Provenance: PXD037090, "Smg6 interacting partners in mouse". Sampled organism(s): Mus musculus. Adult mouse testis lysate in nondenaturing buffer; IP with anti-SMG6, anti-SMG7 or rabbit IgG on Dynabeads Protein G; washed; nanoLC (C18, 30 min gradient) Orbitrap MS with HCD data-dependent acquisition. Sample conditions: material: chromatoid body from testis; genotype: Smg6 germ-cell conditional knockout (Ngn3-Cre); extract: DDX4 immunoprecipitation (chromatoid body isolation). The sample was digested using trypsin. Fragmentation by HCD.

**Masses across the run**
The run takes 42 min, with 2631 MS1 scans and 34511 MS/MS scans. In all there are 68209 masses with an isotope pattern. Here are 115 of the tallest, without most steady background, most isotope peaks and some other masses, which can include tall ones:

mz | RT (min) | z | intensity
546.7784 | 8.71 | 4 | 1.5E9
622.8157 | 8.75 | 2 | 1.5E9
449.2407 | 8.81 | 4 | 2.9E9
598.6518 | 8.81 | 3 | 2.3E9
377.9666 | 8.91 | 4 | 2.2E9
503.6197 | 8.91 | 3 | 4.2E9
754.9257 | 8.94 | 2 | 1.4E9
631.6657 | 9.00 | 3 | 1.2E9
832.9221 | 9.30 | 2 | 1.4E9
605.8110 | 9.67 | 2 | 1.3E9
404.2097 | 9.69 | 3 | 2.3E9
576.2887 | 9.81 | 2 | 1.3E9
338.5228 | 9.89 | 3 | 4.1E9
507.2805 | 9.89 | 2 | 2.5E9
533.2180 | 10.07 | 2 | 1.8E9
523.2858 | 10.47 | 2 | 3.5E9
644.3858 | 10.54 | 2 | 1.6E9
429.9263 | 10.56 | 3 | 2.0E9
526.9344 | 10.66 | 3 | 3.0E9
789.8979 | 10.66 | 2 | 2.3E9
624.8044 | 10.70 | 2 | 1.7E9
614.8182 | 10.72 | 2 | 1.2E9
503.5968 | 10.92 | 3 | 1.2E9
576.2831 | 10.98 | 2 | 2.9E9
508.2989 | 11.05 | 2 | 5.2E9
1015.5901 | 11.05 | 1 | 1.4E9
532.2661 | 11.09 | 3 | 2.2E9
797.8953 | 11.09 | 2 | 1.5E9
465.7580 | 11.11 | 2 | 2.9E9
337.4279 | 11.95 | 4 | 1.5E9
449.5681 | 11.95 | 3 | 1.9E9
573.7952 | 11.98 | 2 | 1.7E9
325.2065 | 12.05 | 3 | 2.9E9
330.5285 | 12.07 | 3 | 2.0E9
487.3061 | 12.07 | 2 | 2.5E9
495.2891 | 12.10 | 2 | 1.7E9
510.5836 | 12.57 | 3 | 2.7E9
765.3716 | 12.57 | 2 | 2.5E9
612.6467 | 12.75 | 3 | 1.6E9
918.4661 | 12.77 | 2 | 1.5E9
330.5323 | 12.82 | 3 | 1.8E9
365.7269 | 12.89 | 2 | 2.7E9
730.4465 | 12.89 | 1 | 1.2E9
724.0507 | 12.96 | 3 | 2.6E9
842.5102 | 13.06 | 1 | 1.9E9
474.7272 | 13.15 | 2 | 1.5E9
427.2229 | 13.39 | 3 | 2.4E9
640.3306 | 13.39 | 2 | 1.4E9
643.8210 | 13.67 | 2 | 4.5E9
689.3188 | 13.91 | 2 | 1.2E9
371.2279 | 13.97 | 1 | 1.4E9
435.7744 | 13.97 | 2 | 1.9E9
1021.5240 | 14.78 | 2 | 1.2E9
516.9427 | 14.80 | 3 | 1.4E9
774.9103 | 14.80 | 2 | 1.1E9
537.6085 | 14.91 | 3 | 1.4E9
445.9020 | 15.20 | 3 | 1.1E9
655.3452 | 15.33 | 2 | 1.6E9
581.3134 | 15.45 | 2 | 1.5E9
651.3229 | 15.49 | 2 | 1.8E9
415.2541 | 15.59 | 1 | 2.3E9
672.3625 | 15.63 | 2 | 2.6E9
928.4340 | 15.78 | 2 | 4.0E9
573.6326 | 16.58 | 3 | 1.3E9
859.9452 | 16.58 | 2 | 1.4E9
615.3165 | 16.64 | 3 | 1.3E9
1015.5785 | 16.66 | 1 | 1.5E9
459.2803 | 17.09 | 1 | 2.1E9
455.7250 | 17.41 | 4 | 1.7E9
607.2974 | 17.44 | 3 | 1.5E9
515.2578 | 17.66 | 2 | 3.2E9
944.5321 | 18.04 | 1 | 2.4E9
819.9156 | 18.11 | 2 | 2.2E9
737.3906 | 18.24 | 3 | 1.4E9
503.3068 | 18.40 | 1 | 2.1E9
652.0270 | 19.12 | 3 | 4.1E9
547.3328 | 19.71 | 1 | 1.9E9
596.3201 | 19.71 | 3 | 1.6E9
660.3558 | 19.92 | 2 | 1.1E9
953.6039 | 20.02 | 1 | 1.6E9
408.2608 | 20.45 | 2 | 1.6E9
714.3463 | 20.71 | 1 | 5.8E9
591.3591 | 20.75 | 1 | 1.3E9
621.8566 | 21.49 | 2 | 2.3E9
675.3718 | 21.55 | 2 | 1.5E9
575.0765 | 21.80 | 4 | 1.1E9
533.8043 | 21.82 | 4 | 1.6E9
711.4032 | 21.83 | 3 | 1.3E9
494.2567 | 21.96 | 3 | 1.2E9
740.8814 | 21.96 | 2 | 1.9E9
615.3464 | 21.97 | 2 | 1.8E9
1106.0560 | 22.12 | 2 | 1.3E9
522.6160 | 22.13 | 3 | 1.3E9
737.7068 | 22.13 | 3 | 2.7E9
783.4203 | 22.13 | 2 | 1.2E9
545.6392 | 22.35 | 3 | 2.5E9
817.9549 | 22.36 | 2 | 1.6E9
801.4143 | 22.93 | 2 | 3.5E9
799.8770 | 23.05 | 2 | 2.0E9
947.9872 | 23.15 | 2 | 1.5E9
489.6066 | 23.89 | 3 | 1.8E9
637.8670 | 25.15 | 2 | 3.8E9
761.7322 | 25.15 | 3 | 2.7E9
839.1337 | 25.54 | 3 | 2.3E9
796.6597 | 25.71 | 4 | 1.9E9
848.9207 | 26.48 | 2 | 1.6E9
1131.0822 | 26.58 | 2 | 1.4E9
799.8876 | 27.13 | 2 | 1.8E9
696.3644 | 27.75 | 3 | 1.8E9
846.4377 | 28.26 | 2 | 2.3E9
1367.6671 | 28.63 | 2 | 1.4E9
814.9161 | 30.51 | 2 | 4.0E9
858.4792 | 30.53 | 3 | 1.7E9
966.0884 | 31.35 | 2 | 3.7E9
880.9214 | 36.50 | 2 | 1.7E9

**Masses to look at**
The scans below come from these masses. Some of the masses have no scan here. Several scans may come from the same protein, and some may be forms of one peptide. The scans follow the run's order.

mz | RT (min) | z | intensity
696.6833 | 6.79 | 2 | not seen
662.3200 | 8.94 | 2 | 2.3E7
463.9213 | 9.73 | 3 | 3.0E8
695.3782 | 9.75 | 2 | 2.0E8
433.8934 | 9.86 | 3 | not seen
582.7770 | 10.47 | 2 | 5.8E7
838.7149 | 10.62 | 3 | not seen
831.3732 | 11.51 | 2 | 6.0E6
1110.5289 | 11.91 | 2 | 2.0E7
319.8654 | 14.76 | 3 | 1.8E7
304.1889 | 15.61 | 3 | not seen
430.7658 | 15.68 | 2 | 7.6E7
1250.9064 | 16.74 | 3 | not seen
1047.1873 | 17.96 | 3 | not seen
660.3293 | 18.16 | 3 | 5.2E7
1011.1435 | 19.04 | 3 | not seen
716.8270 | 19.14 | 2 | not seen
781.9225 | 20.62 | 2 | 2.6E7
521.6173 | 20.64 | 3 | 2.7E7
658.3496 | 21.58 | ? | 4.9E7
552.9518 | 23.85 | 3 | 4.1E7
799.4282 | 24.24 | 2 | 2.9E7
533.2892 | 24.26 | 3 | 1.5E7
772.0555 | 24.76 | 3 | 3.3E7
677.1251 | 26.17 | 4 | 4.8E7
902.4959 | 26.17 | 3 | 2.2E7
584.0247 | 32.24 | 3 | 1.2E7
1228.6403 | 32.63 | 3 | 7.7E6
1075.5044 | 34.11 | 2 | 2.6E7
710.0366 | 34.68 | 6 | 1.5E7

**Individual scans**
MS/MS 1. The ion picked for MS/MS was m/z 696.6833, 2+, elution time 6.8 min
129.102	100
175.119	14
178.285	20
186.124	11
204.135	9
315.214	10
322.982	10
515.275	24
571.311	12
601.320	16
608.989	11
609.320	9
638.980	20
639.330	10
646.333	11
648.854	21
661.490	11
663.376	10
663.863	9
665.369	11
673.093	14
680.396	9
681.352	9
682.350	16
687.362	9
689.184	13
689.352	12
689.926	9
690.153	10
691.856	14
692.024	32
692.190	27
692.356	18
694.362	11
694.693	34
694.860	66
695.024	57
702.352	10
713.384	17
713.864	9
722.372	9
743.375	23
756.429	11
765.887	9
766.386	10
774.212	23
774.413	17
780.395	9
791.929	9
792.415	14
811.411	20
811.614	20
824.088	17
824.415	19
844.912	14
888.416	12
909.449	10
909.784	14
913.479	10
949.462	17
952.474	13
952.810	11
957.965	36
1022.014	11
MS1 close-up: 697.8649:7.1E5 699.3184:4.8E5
Peptide: no peptide assigned

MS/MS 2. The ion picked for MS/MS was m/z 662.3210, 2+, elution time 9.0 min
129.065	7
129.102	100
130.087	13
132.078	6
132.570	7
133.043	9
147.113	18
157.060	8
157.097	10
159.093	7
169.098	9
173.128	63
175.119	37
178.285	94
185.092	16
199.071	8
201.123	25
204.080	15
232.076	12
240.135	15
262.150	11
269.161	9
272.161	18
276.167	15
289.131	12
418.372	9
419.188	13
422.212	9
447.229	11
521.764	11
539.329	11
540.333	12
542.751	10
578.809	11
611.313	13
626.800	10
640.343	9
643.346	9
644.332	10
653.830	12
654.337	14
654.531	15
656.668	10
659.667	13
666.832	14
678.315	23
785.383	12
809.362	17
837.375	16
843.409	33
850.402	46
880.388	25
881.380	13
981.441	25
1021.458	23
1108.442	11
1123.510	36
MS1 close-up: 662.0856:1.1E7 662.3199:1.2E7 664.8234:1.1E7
Peptide: TVAATAMNSQSSR (0.99)
Fragment assignments: 173.128 -> a2+, 175.119 -> y1+, 1123.510 -> y11+, 880.388 -> y8+, 201.123 -> b2+, 981.441 -> y9+, 678.315 -> y6+, 272.161 -> b3+, 809.362 -> y7+, 262.150 -> y2+

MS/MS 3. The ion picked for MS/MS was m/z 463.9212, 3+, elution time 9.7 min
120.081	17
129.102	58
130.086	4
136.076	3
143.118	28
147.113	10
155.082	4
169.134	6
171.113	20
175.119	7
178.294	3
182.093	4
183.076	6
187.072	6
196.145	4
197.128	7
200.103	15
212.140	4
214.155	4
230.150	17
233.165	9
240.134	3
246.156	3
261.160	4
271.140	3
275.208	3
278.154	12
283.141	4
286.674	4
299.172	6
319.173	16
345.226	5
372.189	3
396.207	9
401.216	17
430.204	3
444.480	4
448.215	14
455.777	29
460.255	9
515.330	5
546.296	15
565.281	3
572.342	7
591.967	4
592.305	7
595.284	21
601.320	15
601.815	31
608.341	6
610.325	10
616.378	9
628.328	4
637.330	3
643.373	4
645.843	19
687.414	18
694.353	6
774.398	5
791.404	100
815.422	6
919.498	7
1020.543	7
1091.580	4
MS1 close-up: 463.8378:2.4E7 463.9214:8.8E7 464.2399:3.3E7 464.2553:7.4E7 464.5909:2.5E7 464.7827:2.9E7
Peptide: AGAAAPTPPAPELAR (0.90)
Fragment assignments: 200.103 -> b3+, 175.119 -> y1+, 182.093 -> b3-H2O+, 271.140 -> b4+, 246.156 -> y2+, 637.330 -> b8+

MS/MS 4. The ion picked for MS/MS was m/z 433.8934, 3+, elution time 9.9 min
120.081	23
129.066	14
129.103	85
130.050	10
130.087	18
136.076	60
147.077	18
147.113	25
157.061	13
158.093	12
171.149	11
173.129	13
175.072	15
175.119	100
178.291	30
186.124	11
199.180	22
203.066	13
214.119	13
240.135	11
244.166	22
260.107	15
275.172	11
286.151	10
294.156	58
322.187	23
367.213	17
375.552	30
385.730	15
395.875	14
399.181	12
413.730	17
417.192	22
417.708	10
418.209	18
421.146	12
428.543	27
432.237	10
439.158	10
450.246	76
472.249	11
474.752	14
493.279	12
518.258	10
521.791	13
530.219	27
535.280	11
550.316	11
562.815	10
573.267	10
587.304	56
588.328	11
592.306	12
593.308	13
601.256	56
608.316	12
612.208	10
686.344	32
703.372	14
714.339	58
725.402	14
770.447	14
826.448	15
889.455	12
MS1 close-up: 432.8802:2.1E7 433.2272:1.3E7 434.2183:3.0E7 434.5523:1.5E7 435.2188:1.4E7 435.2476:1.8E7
Peptide: SSDALTTQHALR (0.90)
Fragment assignments: 175.119 -> y1+, 147.077 -> a2+, 413.730 -> y7++, 175.072 -> b2+, 826.448 -> y7+, 725.402 -> y6+, 157.061 -> b2-H2O+, 158.093 -> y1-NH3+, 240.135 -> y4-NH3++

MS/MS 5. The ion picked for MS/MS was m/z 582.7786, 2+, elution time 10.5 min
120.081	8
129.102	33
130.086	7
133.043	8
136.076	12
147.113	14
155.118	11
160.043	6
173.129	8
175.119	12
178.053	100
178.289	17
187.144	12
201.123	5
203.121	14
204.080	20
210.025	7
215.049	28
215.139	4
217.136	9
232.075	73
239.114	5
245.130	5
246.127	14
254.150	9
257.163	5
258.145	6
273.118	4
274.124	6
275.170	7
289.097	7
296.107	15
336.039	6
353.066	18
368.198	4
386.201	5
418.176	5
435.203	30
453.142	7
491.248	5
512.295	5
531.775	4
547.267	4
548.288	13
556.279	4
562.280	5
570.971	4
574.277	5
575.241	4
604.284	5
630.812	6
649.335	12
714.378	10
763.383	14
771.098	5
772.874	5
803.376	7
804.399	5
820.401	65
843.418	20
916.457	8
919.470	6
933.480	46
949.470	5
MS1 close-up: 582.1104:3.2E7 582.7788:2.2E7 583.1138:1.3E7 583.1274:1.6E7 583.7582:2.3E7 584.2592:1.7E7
Peptide: AC[+57.0215]IGNTLC[+57.0215]QK (0.99)
Fragment assignments: 232.075 -> b2+, 820.401 -> y7+, 933.480 -> y8+, 129.102 -> y1-H2O+, 435.203 -> y3+, 204.080 -> a2+, 147.113 -> y1+, 763.383 -> y6+, 548.288 -> y4+, 649.335 -> y5+, 916.457 -> y8-NH3+, 133.043 -> imm C(cam), 130.086 -> y1-NH3+, 275.170 -> y2+, 803.376 -> y7-NH3+, 258.145 -> y2-NH3+, 418.176 -> y3-NH3+, 386.201 -> int(IGNT), 257.163 -> y2-H2O+, 273.118 -> int(GNT), 547.267 -> y9++
Likely co-fragmented peptide: C[+57.0215]YEMASHLR/2 at m/z 583.76, with 175.119 -> y1+, 453.142 -> b3+, 512.295 -> y4+, 714.378 -> y6+, 843.418 -> y7+

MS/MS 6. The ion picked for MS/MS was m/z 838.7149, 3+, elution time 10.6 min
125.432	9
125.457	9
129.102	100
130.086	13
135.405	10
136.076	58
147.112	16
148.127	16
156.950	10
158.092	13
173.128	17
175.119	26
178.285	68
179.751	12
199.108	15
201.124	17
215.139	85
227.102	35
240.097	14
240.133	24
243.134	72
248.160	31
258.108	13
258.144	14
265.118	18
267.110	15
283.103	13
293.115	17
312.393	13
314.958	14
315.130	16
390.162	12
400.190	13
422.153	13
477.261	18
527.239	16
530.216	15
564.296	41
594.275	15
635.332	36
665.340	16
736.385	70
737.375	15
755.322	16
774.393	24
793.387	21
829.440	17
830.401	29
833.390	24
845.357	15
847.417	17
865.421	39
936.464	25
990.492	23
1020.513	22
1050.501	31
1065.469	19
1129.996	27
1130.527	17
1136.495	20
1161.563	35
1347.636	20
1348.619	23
Peptide: LEYEEHKQDYENAETASTQTK (0.99)
Fragment assignments: 129.102 -> y1-H2O+, 215.139 -> a2+, 243.134 -> b2+, 736.385 -> y7+, 136.076 -> imm Y, 564.296 -> y5+, 865.421 -> y8+, 635.332 -> y6+, 1050.501 -> y10+, 248.160 -> y2+, 936.464 -> y9+, 1136.495 -> y19++, 477.261 -> y4+, 847.417 -> y8-H2O+, 315.130 -> int(ENA), 147.112 -> y1+, 130.086 -> y1-NH3+, 422.153 -> int(EYE)

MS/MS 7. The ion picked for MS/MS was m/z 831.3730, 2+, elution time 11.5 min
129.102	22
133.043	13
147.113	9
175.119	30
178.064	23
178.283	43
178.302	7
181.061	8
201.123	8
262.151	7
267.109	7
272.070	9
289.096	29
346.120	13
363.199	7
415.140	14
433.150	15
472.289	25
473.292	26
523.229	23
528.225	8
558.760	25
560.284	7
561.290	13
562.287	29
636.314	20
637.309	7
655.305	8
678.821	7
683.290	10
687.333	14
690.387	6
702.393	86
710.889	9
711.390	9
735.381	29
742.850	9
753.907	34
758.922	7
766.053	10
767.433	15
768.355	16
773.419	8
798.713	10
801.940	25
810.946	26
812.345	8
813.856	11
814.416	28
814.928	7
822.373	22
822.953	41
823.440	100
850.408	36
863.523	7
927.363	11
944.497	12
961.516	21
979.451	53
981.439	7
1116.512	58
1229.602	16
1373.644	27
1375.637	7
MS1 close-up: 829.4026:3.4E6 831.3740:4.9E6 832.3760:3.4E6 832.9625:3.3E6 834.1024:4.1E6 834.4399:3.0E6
Peptide: C[+57.0215]QGSLHEDVIC[+57.0215]TSR (0.99)
Fragment assignments: 1116.512 -> y9+, 979.451 -> y8+, 850.408 -> y7+, 175.119 -> y1+, 289.096 -> b2+, 735.381 -> y6+, 1373.644 -> y12+, 558.760 -> y9++, 523.229 -> y4+, 822.373 -> p-H2O++, 636.314 -> y5+, 1229.602 -> y10+, 433.150 -> b4+, 687.333 -> y12++, 415.140 -> b4-H2O+, 346.120 -> b3+, 133.043 -> a1+, 927.363 -> b8+, 683.290 -> b6+, 742.850 -> y13-NH3++, 272.070 -> b2-NH3+, 201.123 -> int(SL), 528.225 -> b5-H2O+, 267.109 -> int(HE), 678.821 -> y12-NH3++, 363.199 -> y3+, 262.151 -> y2+

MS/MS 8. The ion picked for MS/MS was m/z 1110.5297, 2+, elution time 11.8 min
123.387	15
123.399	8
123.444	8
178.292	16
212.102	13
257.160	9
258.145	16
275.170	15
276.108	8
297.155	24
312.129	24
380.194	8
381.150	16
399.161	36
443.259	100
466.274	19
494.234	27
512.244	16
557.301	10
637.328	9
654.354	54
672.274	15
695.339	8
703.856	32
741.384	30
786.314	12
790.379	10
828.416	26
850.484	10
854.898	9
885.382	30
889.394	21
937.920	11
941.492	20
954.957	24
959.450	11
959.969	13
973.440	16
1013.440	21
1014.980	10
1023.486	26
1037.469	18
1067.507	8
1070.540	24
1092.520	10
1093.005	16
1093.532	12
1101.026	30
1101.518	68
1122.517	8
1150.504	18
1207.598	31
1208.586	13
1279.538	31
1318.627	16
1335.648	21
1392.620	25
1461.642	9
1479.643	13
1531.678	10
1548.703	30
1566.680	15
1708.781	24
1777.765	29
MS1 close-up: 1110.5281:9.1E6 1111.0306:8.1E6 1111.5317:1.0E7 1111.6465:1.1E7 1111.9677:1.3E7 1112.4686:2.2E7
Peptide: SSHSIC[+57.0215]NVQHELSSPNPAQK (0.99)
Fragment assignments: 443.259 -> y4+, 1101.518 -> p-H2O++, 654.354 -> y6+, 399.161 -> b4+, 1279.538 -> b11+, 1207.598 -> y11+, 741.384 -> y7+, 885.382 -> b8+, 1777.765 -> b16+, 494.234 -> b5-H2O+, 828.416 -> y8+, 1023.486 -> y18++, 1392.620 -> b12+, 312.129 -> b3+, 1070.540 -> y10+, 297.155 -> int(PAQ), 1708.781 -> y15+, 954.957 -> y17++, 1013.440 -> b9+, 1335.648 -> y12+, 889.394 -> b16++, 941.492 -> y9+, 1037.469 -> b19++, 1150.504 -> b10+, 973.440 -> b18++, 381.150 -> b4-H2O+, 1318.627 -> y12-NH3+, 258.145 -> y2-NH3+, 512.244 -> b5+, 275.170 -> y2+, 1566.680 -> b14+, 672.274 -> b6+, 212.102 -> int(PN), 1479.643 -> b13+, 786.314 -> b7+, 937.920 -> b17++, 1014.980 -> y18-NH3++, 557.301 -> y5+, 854.898 -> y15++, 257.160 -> y2-H2O+, 637.328 -> y6-NH3+, 1461.642 -> b13-H2O+

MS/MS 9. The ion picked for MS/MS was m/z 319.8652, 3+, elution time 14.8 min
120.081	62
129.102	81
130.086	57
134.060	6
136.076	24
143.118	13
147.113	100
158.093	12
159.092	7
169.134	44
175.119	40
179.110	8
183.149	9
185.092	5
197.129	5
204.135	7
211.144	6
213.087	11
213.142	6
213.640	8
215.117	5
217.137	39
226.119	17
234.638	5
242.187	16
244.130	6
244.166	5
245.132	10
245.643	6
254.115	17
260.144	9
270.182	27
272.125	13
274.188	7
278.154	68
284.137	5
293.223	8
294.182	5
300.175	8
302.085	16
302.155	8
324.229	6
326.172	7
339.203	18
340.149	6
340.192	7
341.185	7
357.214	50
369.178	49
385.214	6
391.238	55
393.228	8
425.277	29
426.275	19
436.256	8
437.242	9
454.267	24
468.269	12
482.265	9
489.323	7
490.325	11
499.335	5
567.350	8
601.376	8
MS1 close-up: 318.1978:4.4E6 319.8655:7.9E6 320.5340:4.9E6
Peptide: LKDPLLMK (0.99)
Fragment assignments: 147.113 -> y1+, 129.102 -> y1-H2O+, 278.154 -> y2+, 130.086 -> y1-NH3+, 391.238 -> y3+, 357.214 -> b3+, 454.267 -> b4+, 426.275 -> a4+, 339.203 -> b3-H2O+, 242.187 -> b2+, 437.242 -> b4-NH3+, 260.144 -> y2-H2O+, 567.350 -> b5+, 436.256 -> b4-H2O+, 601.376 -> y5+, 179.110 -> b3++, 341.185 -> int(KDP), 326.172 -> int(DPL), 324.229 -> int(PLL)

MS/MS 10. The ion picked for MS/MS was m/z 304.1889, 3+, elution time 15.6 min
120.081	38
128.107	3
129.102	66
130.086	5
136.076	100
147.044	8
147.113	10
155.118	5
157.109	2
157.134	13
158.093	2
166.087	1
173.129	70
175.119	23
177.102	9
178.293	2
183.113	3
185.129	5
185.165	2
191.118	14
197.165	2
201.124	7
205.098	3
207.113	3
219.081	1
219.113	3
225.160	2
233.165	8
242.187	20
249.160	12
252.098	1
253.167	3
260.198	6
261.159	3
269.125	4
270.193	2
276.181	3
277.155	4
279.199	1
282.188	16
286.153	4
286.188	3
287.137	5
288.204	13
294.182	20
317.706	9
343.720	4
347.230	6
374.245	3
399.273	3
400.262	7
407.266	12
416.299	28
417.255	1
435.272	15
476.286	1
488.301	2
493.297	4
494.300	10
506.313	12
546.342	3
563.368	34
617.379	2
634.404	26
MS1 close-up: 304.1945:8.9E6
Peptide: YLAFLRK (0.98)
Fragment assignments: 136.076 -> imm Y, 129.102 -> y1-H2O+, 120.081 -> imm F, 563.368 -> y4+, 416.299 -> y3+, 634.404 -> y5+, 282.188 -> y4++, 191.118 -> int(AF-CO), 157.134 -> int(LA-CO), 249.160 -> a2+, 147.113 -> y1+, 317.706 -> y5++, 233.165 -> int(FL-CO), 185.129 -> int(LA), 130.086 -> y1-NH3+, 277.155 -> b2+, 219.113 -> int(AF), 374.245 -> y6++, 399.273 -> y3-NH3+, 261.159 -> int(FL), 546.342 -> y4-NH3+, 286.188 -> y2-NH3+, 488.301 -> int(AFLR), 617.379 -> y5-NH3+, 270.193 -> int(LR)

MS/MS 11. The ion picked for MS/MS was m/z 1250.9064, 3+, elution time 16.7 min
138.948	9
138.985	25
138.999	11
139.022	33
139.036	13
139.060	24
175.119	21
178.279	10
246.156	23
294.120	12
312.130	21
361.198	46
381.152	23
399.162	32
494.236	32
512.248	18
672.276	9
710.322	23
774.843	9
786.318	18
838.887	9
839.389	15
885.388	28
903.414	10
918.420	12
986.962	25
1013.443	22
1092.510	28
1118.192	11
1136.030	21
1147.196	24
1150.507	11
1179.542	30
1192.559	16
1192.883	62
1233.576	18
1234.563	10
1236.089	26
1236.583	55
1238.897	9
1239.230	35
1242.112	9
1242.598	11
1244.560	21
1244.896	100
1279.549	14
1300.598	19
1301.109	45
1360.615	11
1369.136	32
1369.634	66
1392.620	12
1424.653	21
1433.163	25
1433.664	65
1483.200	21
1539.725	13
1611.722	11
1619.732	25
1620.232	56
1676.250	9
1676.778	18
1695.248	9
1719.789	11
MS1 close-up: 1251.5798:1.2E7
Peptide: SSHSIC[+57.0215]NVQHELSSPNPAQKESREENWQEWR isolated at M+1 (0.99)
Fragment assignments: 1244.896 -> p-NH3+++, 1369.634 -> y22++ isotope, 1433.664 -> y23++ isotope, 1192.883 -> y29+++ isotope, 1620.232 -> y26++ isotope, 1236.583 -> y20++ isotope, 361.198 -> y2+, 1301.109 -> y21++ isotope, 1369.136 -> y22++, 399.162 -> b4+, 494.236 -> b5-H2O+, 1179.542 -> y19++, 885.388 -> b8+, 1092.510 -> y17++, 1236.089 -> y20++, 986.962 -> y15++, 1619.732 -> y26++, 1433.163 -> y23++, 381.152 -> b4-H2O+, 710.322 -> y10++, 1013.443 -> b9+, 1424.653 -> y23-NH3++, 1244.560 -> p-H2O+++, 312.130 -> b3+, 175.119 -> y1+, 1136.030 -> y18++, 1300.598 -> y21++, 786.318 -> b7+, 1676.778 -> y12+, 512.248 -> b5+, 1192.559 -> y29+++, 839.389 -> y12++ isotope, 1279.549 -> b11+, 1539.725 -> y25++, 294.120 -> b3-H2O+, 918.420 -> y6+, 1392.620 -> b12+, 1150.507 -> b10+, 1360.615 -> y22-NH3++, 1719.789 -> y28++, 838.887 -> y12++, 774.843 -> y11++, 672.276 -> b6+, 1695.248 -> b29++

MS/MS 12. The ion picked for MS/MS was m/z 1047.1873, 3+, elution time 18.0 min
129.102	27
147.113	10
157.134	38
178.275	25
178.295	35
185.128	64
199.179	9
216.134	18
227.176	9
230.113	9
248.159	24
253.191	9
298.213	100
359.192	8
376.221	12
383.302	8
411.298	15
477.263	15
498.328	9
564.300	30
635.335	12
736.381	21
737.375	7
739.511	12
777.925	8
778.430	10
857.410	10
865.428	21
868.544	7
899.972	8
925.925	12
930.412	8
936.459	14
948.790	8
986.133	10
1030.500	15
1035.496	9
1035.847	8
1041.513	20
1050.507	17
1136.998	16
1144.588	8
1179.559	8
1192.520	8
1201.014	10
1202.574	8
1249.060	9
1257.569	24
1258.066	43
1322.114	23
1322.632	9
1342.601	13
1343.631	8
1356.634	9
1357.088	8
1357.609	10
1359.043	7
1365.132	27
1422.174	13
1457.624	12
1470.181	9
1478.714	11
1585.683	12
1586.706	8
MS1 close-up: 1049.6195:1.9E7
Compared with scan 6, the neutral mass is about 625.42 Da heavier. Shared peaks include scan 6's y2+, y4+, y5+, y6+, y7+, y8+, y9+ and y10+. Moved by the same mass: scan 6's b2+ to 868.544 (b8+ here).
Peptide: ALLLSKLEYEEHKQDYENAETASTQTK (0.99)
Fragment assignments: 298.213 -> b3+, 185.128 -> b2+, 1258.066 -> y21++ isotope, 157.134 -> a2+, 564.300 -> y5+, 129.102 -> y1-H2O+, 1365.132 -> y23++, 1257.569 -> y21++, 248.159 -> y2+, 865.428 -> y8+, 736.381 -> y7+, 1041.513 -> p-NH3+++, 216.134 -> int(SK), 1050.507 -> y10+, 411.298 -> b4+, 477.263 -> y4+, 936.459 -> y9+, 1342.601 -> y12+, 1585.683 -> y14+, 635.335 -> y6+, 376.221 -> y3+, 925.925 -> y16++, 739.511 -> b7+, 1457.624 -> y13+, 1201.014 -> y20++, 778.430 -> b13++ isotope, 857.410 -> y15++, 147.113 -> y1+, 1249.060 -> y21-NH3++, 227.176 -> int(LL), 230.113 -> int(TQ), 199.179 -> int(LL-CO), 1356.634 -> y23-NH3++, 498.328 -> b5+, 1192.520 -> y20-NH3++, 1202.574 -> b20++, 777.925 -> b13++, 1179.559 -> y11+, 383.302 -> a4+, 359.192 -> y3-NH3+, 868.544 -> b8+

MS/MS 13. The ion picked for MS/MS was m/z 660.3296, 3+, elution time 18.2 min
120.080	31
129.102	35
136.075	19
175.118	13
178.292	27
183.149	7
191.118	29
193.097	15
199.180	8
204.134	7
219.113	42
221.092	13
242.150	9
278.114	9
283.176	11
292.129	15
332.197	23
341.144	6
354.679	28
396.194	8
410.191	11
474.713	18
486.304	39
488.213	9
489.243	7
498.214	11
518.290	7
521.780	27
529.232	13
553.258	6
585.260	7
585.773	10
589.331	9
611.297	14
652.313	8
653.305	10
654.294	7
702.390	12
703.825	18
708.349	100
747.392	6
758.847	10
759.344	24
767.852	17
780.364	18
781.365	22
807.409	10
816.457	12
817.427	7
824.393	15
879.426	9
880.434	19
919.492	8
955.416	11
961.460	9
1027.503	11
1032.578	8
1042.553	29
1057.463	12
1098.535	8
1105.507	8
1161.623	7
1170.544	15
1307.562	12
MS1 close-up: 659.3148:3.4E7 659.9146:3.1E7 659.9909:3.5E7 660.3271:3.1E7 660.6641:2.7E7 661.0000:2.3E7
Peptide: FALLQVDSGSGSDSEPGKGK (0.99)
Fragment assignments: 219.113 -> b2+, 486.304 -> y5+, 129.102 -> y1-H2O+, 120.080 -> imm F, 191.118 -> a2+, 759.344 -> y16-NH3++, 332.197 -> b3+, 703.825 -> y15++, 767.852 -> y16++, 824.393 -> y17++, 1307.562 -> y14+, 283.176 -> int(PGK), 758.847 -> y16-H2O++, 961.460 -> y10+, 879.426 -> b18-H2O++, 1105.507 -> y12+, 654.294 -> y14++, 204.134 -> y2+, 553.258 -> y12++
Likely co-fragmented peptide: SKPFHDSEELVPLC[+57.0215]YR/3 at m/z 659.66, with 175.118 -> y1+, 498.214 -> y3+, 611.297 -> y4+, 708.349 -> y5+, 1057.463 -> b9+, 1170.544 -> b10+

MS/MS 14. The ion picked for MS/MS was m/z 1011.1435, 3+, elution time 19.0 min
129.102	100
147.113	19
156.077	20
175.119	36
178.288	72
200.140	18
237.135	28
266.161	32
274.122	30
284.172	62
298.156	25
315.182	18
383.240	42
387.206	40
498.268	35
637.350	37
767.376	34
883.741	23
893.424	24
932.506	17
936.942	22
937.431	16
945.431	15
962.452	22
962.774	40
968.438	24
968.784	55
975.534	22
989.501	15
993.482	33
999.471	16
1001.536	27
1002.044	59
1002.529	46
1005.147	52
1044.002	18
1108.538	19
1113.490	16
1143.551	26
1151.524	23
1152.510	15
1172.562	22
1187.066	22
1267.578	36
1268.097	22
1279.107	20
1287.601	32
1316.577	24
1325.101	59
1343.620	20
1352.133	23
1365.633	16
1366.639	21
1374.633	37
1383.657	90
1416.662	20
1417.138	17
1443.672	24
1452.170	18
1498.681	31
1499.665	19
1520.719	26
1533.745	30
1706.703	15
Peptide: KAEESNSAQTLSHDGGFFNRLEDDVHK (0.99)
Fragment assignments: 129.102 -> y1-H2O+, 1383.657 -> b13+, 284.172 -> y2+, 1325.101 -> b24++, 1005.147 -> p-H2O+++, 383.240 -> y3+, 1374.633 -> b25++, 1267.578 -> b23++, 498.268 -> y4+, 767.376 -> y13++, 993.482 -> y17++, 1287.601 -> y23++, 266.161 -> y2-H2O+, 1498.681 -> b14+, 1533.745 -> y13+, 237.135 -> int(VH), 1143.551 -> y20++, 1316.577 -> b24-NH3++, 893.424 -> y15++, 1352.133 -> y24++, 1187.066 -> y21++, 936.942 -> y16++, 1366.639 -> b13-NH3+, 1343.620 -> y24-NH3++, 147.113 -> y1+, 1108.538 -> y9-NH3+, 1044.002 -> y18++, 1452.170 -> y26++, 200.140 -> b2+, 1365.633 -> b13-H2O+, 945.431 -> b9+

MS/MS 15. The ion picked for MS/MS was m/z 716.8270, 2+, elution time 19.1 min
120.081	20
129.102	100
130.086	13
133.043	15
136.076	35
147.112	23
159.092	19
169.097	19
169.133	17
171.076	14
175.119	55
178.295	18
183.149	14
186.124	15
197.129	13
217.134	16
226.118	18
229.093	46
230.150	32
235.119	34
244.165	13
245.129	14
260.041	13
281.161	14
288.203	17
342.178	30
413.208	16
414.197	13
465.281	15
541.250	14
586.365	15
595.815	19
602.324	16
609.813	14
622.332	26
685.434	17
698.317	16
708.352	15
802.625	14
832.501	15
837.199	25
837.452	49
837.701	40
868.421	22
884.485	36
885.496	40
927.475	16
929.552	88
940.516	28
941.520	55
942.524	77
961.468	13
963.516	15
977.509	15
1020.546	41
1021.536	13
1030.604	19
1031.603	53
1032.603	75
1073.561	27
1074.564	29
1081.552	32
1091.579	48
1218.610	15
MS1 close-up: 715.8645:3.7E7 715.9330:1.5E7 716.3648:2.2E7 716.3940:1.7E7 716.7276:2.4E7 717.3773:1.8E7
Peptide: unknown

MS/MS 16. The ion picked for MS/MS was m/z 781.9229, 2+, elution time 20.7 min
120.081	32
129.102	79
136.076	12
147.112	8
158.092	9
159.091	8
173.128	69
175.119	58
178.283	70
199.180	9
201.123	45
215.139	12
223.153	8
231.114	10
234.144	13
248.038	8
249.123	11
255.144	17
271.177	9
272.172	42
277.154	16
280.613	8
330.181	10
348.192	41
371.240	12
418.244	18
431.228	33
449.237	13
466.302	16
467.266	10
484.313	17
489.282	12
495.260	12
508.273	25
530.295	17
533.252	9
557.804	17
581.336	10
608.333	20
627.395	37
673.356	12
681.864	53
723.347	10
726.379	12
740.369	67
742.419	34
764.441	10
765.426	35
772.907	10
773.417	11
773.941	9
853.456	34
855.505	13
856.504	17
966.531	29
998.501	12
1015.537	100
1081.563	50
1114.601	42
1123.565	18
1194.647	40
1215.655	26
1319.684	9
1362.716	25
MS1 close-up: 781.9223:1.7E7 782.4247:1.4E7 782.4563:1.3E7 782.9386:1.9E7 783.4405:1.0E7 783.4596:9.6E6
Peptide: SIFTVC[+57.0215]LDKQVPR (0.99)
Fragment assignments: 1015.537 -> y8+, 173.128 -> a2+, 175.119 -> y1+, 681.864 -> y11++, 201.123 -> b2+, 272.172 -> y2+, 1114.601 -> y9+, 348.192 -> b3+, 627.395 -> y5+, 742.419 -> y6+, 431.228 -> b4-H2O+, 120.081 -> imm F, 1215.655 -> y10+, 1362.716 -> y11+, 508.273 -> y8++, 608.333 -> y10++, 557.804 -> y9++, 255.144 -> y2-NH3+, 530.295 -> b5-H2O+, 855.505 -> y7+, 449.237 -> b4+, 673.356 -> y11-NH3++, 371.240 -> y3+, 998.501 -> y8-NH3+, 773.417 -> p-NH3++, 249.123 -> int(FT), 231.114 -> int(FT-H2O), 330.181 -> b3-H2O+, 772.907 -> p-H2O++, 158.092 -> y1-NH3+

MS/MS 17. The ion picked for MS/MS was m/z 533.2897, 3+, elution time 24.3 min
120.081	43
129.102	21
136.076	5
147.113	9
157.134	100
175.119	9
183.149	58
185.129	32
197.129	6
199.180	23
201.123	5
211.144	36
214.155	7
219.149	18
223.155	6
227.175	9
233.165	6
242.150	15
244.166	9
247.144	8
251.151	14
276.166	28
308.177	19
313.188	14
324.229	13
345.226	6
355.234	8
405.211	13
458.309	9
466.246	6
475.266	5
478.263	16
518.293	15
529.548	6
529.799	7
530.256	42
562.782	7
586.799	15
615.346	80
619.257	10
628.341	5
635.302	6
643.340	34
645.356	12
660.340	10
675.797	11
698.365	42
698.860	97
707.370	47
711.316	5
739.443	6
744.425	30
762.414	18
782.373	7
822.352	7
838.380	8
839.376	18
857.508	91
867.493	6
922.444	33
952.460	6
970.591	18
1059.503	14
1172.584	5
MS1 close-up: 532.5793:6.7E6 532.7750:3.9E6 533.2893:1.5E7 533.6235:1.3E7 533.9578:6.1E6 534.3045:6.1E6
Peptide: ALQLLHC[+57.0215]FPLETR (0.99)
Fragment assignments: 157.134 -> a2+, 698.860 -> y11-NH3++, 615.346 -> y5+, 183.149 -> int(PL-CO), 707.370 -> y11++, 120.081 -> imm F, 698.365 -> y11-H2O++, 530.256 -> y8++, 211.144 -> int(PL), 643.340 -> y10++, 922.444 -> y7+, 185.129 -> b2+, 276.166 -> y2+, 199.180 -> int(LL-CO), 308.177 -> y5++, 762.414 -> y6+, 242.150 -> int(LQ), 518.293 -> y4+, 586.799 -> y9++, 1059.503 -> y8+, 251.151 -> int(LH), 313.188 -> b3+, 405.211 -> y3+, 175.119 -> y1+, 227.175 -> int(LL), 355.234 -> int(LQL), 214.155 -> int(LQ-CO), 223.155 -> int(LH-CO), 1172.584 -> y9+

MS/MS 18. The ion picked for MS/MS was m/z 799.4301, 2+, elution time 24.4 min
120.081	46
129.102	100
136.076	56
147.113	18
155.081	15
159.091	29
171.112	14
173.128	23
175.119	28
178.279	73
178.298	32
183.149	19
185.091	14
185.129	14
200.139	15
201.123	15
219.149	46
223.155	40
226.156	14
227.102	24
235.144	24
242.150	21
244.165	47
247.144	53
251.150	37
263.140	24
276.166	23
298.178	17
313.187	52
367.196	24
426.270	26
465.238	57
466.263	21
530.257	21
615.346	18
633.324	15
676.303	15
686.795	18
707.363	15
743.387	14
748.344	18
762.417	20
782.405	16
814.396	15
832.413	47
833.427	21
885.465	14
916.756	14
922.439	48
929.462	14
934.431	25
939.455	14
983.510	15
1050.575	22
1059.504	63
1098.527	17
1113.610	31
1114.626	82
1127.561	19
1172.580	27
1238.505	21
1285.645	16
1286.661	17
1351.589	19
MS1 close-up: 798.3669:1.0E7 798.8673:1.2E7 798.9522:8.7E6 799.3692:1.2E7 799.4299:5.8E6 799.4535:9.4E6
Same neutral mass as scan 17, in a different charge state and at about the same time. Recurring here: that scan's y2+, y5+, y6+, y7+, y8+, y8++, y9+ and y11++.
Peptide: ALQLLHC[+57.0215]FPLETR (0.99)
Fragment assignments: 1059.504 -> y8+, 313.187 -> b3+, 922.439 -> y7+, 120.081 -> imm F, 175.119 -> y1+, 1172.580 -> y9+, 426.270 -> b4+, 276.166 -> y2+, 530.257 -> y8++, 762.417 -> y6+, 615.346 -> y5+, 707.363 -> y11++, 983.510 -> b8+, 185.129 -> b2+

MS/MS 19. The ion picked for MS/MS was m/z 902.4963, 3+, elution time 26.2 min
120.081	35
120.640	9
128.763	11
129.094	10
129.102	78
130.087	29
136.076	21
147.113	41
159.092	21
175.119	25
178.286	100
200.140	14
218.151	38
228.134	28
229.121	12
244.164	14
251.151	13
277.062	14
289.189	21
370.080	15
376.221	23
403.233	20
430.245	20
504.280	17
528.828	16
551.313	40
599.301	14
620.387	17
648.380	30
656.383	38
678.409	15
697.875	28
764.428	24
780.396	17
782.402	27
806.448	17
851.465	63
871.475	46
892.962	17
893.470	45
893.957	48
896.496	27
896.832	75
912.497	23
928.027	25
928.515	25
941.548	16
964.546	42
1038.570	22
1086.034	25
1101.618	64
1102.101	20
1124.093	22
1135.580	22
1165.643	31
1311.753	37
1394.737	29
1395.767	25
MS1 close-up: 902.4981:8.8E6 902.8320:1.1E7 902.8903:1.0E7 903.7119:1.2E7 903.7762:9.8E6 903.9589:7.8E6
Peptide: RPPSPIKFDLNEPLHLSFLQSAAK (0.99)
Fragment assignments: 129.102 -> y1-H2O+, 896.832 -> p-NH3+++, 1101.618 -> y10+, 851.465 -> y8+, 871.475 -> b15++, 964.546 -> y9+, 147.113 -> y1+, 551.313 -> y10++, 218.151 -> y2+, 656.383 -> y12++, 1311.753 -> y12+, 120.081 -> imm F, 1165.643 -> b20++, 648.380 -> b6+, 130.087 -> y1-NH3+, 1394.737 -> b12+, 697.875 -> b12++, 228.134 -> int(LN), 896.496 -> p-H2O+++, 928.027 -> b16++, 764.428 -> y7+, 376.221 -> y4+, 1038.570 -> b9+, 289.189 -> y3+, 620.387 -> a6+, 504.280 -> y5+, 200.140 -> y2-H2O+, 251.151 -> int(LH), 229.121 -> int(DL)

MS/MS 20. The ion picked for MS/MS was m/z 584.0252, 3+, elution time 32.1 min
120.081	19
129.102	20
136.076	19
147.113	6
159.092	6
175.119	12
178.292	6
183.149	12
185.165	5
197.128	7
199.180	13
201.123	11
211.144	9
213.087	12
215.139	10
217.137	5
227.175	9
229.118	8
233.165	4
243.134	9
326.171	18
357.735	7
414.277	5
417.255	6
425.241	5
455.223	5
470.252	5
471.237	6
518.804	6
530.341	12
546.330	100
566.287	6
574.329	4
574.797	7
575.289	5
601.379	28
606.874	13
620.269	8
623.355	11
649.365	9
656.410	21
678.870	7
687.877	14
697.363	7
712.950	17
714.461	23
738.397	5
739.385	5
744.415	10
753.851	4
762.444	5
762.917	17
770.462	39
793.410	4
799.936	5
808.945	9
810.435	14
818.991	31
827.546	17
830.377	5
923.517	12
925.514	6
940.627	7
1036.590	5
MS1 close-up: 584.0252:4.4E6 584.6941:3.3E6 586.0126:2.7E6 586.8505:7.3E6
Peptide: LPDLVNSAILLALNKR (0.99)
Fragment assignments: 546.330 -> y15+++, 770.462 -> y14++, 818.991 -> y15++, 601.379 -> y5+, 714.461 -> y6+, 656.410 -> y12++, 326.171 -> b3+, 827.546 -> y7+, 712.950 -> y13++, 810.435 -> b8+, 606.874 -> y11++, 199.180 -> int(IL-CO), 923.517 -> b9+, 183.149 -> a2+, 213.087 -> int(PD), 530.341 -> y4+, 175.119 -> y1+, 201.123 -> int(DL-CO), 211.144 -> b2+, 227.175 -> int(IL), 229.118 -> int(DL), 940.627 -> y8+, 357.735 -> y6++, 417.255 -> y3+, 414.277 -> y7++, 425.241 -> int(PDLV), 793.410 -> b8-NH3+

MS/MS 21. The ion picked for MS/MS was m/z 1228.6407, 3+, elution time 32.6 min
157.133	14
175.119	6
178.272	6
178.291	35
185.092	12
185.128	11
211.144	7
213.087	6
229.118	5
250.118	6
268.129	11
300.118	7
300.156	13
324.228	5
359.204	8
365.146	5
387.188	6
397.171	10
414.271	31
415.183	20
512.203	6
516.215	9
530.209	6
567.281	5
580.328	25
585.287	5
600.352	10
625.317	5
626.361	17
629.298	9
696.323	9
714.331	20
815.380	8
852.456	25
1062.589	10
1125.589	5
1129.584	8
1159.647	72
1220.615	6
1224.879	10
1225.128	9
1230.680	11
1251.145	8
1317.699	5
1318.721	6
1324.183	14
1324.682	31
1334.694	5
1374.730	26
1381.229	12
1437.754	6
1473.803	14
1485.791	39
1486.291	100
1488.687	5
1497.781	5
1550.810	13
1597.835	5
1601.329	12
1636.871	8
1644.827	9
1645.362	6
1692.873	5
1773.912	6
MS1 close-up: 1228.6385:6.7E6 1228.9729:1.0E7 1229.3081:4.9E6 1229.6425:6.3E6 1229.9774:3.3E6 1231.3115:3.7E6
Peptide: ALDPSTEPLIFQQLEIDHYVGSAPPLPEGPLPSR (0.99)
Fragment assignments: 1486.291 -> y27++ isotope, 1159.647 -> y11+, 1485.791 -> y27++, 1324.682 -> y24++ isotope, 1374.730 -> y14+, 852.456 -> y8+, 580.328 -> y11++, 714.331 -> b7+, 415.183 -> int(PSTE), 626.361 -> y6+, 1324.183 -> y24++, 1473.803 -> y15+, 157.133 -> a2+, 300.156 -> b3+, 185.092 -> int(PS), 185.128 -> b2+, 1230.680 -> y12+, 1062.589 -> y10+, 696.323 -> b7-H2O+, 359.204 -> y3+, 1636.871 -> y16+, 300.118 -> int(DPS), 211.144 -> int(PL), 175.119 -> y1+, 213.087 -> int(DP), 1773.912 -> y17+, 324.228 -> int(PLI), 1692.873 -> y31++, 567.281 -> b6-H2O+, 229.118 -> int(LD), 1317.699 -> y13+, 625.317 -> int(PSTEPL), 585.287 -> b6+

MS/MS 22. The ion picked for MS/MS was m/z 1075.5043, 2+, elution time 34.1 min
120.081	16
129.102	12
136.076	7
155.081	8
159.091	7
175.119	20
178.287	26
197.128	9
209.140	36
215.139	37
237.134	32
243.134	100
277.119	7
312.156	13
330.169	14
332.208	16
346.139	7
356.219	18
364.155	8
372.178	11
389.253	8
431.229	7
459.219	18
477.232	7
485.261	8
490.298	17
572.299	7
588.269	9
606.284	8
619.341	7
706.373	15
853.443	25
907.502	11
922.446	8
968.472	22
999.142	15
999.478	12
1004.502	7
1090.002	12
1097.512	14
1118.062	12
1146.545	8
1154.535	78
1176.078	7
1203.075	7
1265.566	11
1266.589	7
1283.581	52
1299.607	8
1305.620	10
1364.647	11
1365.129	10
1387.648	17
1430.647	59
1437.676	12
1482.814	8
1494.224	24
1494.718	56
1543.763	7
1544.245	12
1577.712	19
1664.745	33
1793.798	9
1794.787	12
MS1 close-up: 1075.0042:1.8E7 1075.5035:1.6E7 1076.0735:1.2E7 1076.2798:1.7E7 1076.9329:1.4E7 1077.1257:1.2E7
Peptide: unassigned
A peptide near this m/z would explain some peaks: IEIESFFEGEDFSETLTR/2 at m/z 1075.00, with 175.119 -> y1+, 243.134 -> b2+, 356.219 -> b3+, 389.253 -> y3+, 485.261 -> b4+, 490.298 -> y4+, 619.341 -> y5+, 706.373 -> y6+, 853.443 -> y7+, 968.472 -> y8+, 1097.512 -> y9+, 1154.535 -> y10+, 1283.581 -> y11+, 1430.647 -> y12+, 1577.712 -> y13+, 1664.745 -> y14+, 1793.798 -> y15+

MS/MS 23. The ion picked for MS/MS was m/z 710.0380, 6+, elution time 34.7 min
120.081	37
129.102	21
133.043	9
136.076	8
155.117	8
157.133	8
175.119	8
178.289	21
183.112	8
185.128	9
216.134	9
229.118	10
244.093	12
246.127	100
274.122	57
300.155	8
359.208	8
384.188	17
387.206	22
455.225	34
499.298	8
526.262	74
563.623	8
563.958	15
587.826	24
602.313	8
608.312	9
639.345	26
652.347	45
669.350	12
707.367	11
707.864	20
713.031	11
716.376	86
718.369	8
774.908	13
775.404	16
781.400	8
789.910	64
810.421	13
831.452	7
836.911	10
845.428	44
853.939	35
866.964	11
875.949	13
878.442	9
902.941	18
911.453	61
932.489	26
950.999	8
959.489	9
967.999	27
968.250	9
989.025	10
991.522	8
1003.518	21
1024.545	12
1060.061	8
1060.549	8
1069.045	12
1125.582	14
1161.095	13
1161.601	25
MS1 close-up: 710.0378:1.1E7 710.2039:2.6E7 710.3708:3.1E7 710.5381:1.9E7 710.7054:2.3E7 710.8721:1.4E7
Peptide: C[+57.0215]LIADFSKPEAPLEIHLAMLALDQFQENYNRKPNIR (0.90)
Fragment assignments: 246.127 -> a2+, 716.376 -> y11++, 789.910 -> y12++, 911.453 -> b16++, 274.122 -> b2+, 652.347 -> y10++, 845.428 -> y13-NH3++, 120.081 -> imm F, 853.939 -> y13++, 967.999 -> b17++, 1161.601 -> b21++ isotope, 587.826 -> y9++, 387.206 -> b3+, 1003.518 -> b18++, 707.864 -> y11-NH3++, 902.941 -> b16-NH3++, 1125.582 -> b20++, 1161.095 -> b21++, 1069.045 -> b19++, 244.093 -> int(DQ), 669.350 -> b18+++, 713.031 -> b19+++, 707.367 -> y11-H2O++, 229.118 -> int(LD), 185.128 -> int(IA), 216.134 -> int(SK), 133.043 -> a1+, 959.489 -> b17-NH3++, 157.133 -> int(IA-CO), 136.076 -> imm Y, 499.298 -> y4+, 175.119 -> y1+, 359.208 -> a3+, 300.155 -> int(IAD), 781.400 -> y12-NH3++, 1060.061 -> y17++

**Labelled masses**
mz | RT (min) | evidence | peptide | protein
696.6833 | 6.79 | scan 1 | no label | -
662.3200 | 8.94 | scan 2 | TVAATAMNSQSSR | Kif4-ps
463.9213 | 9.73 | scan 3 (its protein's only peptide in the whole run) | AGAAAPTPPAPELAR | Xxylt1 (rests on one peptide)
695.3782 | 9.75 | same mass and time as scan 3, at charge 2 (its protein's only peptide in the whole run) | AGAAAPTPPAPELAR | Xxylt1 (rests on one peptide)
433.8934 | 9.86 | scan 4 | SSDALTTQHALR | Kif4-ps
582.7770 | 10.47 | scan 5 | AC[+57.0215]IGNTLC[+57.0215]QK | Uba6
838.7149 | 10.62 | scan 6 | LEYEEHKQDYENAETASTQTK | Gkap1
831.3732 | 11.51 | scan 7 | C[+57.0215]QGSLHEDVIC[+57.0215]TSR | Pold1
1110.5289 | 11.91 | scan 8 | SSHSIC[+57.0215]NVQHELSSPNPAQK | Gkap1
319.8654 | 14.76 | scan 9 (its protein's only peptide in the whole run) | LKDPLLMK | Kifap3 (rests on one peptide)
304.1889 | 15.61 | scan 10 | YLAFLRK | Rpl13a
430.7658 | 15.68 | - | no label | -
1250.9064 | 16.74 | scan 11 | SSHSIC[+57.0215]NVQHELSSPNPAQKESREENWQEWR isolated at M+1 | Gkap1
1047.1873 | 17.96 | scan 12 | ALLLSKLEYEEHKQDYENAETASTQTK | Gkap1
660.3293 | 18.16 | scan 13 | FALLQVDSGSGSDSEPGKGK | Gkap1
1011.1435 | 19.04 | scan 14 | KAEESNSAQTLSHDGGFFNRLEDDVHK | Gkap1
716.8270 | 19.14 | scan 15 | no label | -
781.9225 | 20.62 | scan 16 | SIFTVC[+57.0215]LDKQVPR | Crat
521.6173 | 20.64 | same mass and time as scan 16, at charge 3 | SIFTVC[+57.0215]LDKQVPR | Crat
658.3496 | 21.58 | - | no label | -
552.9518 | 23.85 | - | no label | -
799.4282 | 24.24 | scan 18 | ALQLLHC[+57.0215]FPLETR | Uba6
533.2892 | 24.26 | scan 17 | ALQLLHC[+57.0215]FPLETR | Uba6
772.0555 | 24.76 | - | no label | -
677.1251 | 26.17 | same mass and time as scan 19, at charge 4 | RPPSPIKFDLNEPLHLSFLQSAAK | Uba6
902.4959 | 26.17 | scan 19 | RPPSPIKFDLNEPLHLSFLQSAAK | Uba6
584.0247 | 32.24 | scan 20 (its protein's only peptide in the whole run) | LPDLVNSAILLALNKR | Nup133 (rests on one peptide)
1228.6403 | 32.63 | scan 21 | ALDPSTEPLIFQQLEIDHYVGSAPPLPEGPLPSR | Pold1
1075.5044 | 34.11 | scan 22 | no label | -
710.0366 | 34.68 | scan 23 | C[+57.0215]LIADFSKPEAPLEIHLAMLALDQFQENYNRKPNIR | Uba6

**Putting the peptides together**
- Scans 2 and 4: 2 peptides of Kinesin family member 4, pseudogene (Kif4-ps, A0ABJ3HNY4). These scans cover residues 200-212 and 502-513 of its 1221 residues.
- Scans 5, 17, 18, 19 and 23: 4 peptides of Ubiquitin-like modifier-activating enzyme 6 (Uba6, Q8C7R4). These scans cover residues 311-346, 448-457, 715-727 and 740-763 of its 1053 residues.
- Scans 6, 8, 11, 12, 13 and 14: 6 peptides of G kinase-anchoring protein 1 (Gkap1, Q9JMB0). These scans cover residues 16-35, 85-115, 133-159 and 193-219 of its 366 residues.
- Scans 7 and 21: 2 peptides of DNA polymerase delta catalytic subunit (Pold1, P52431). These scans cover residues 84-117 and 1059-1072 of its 1105 residues.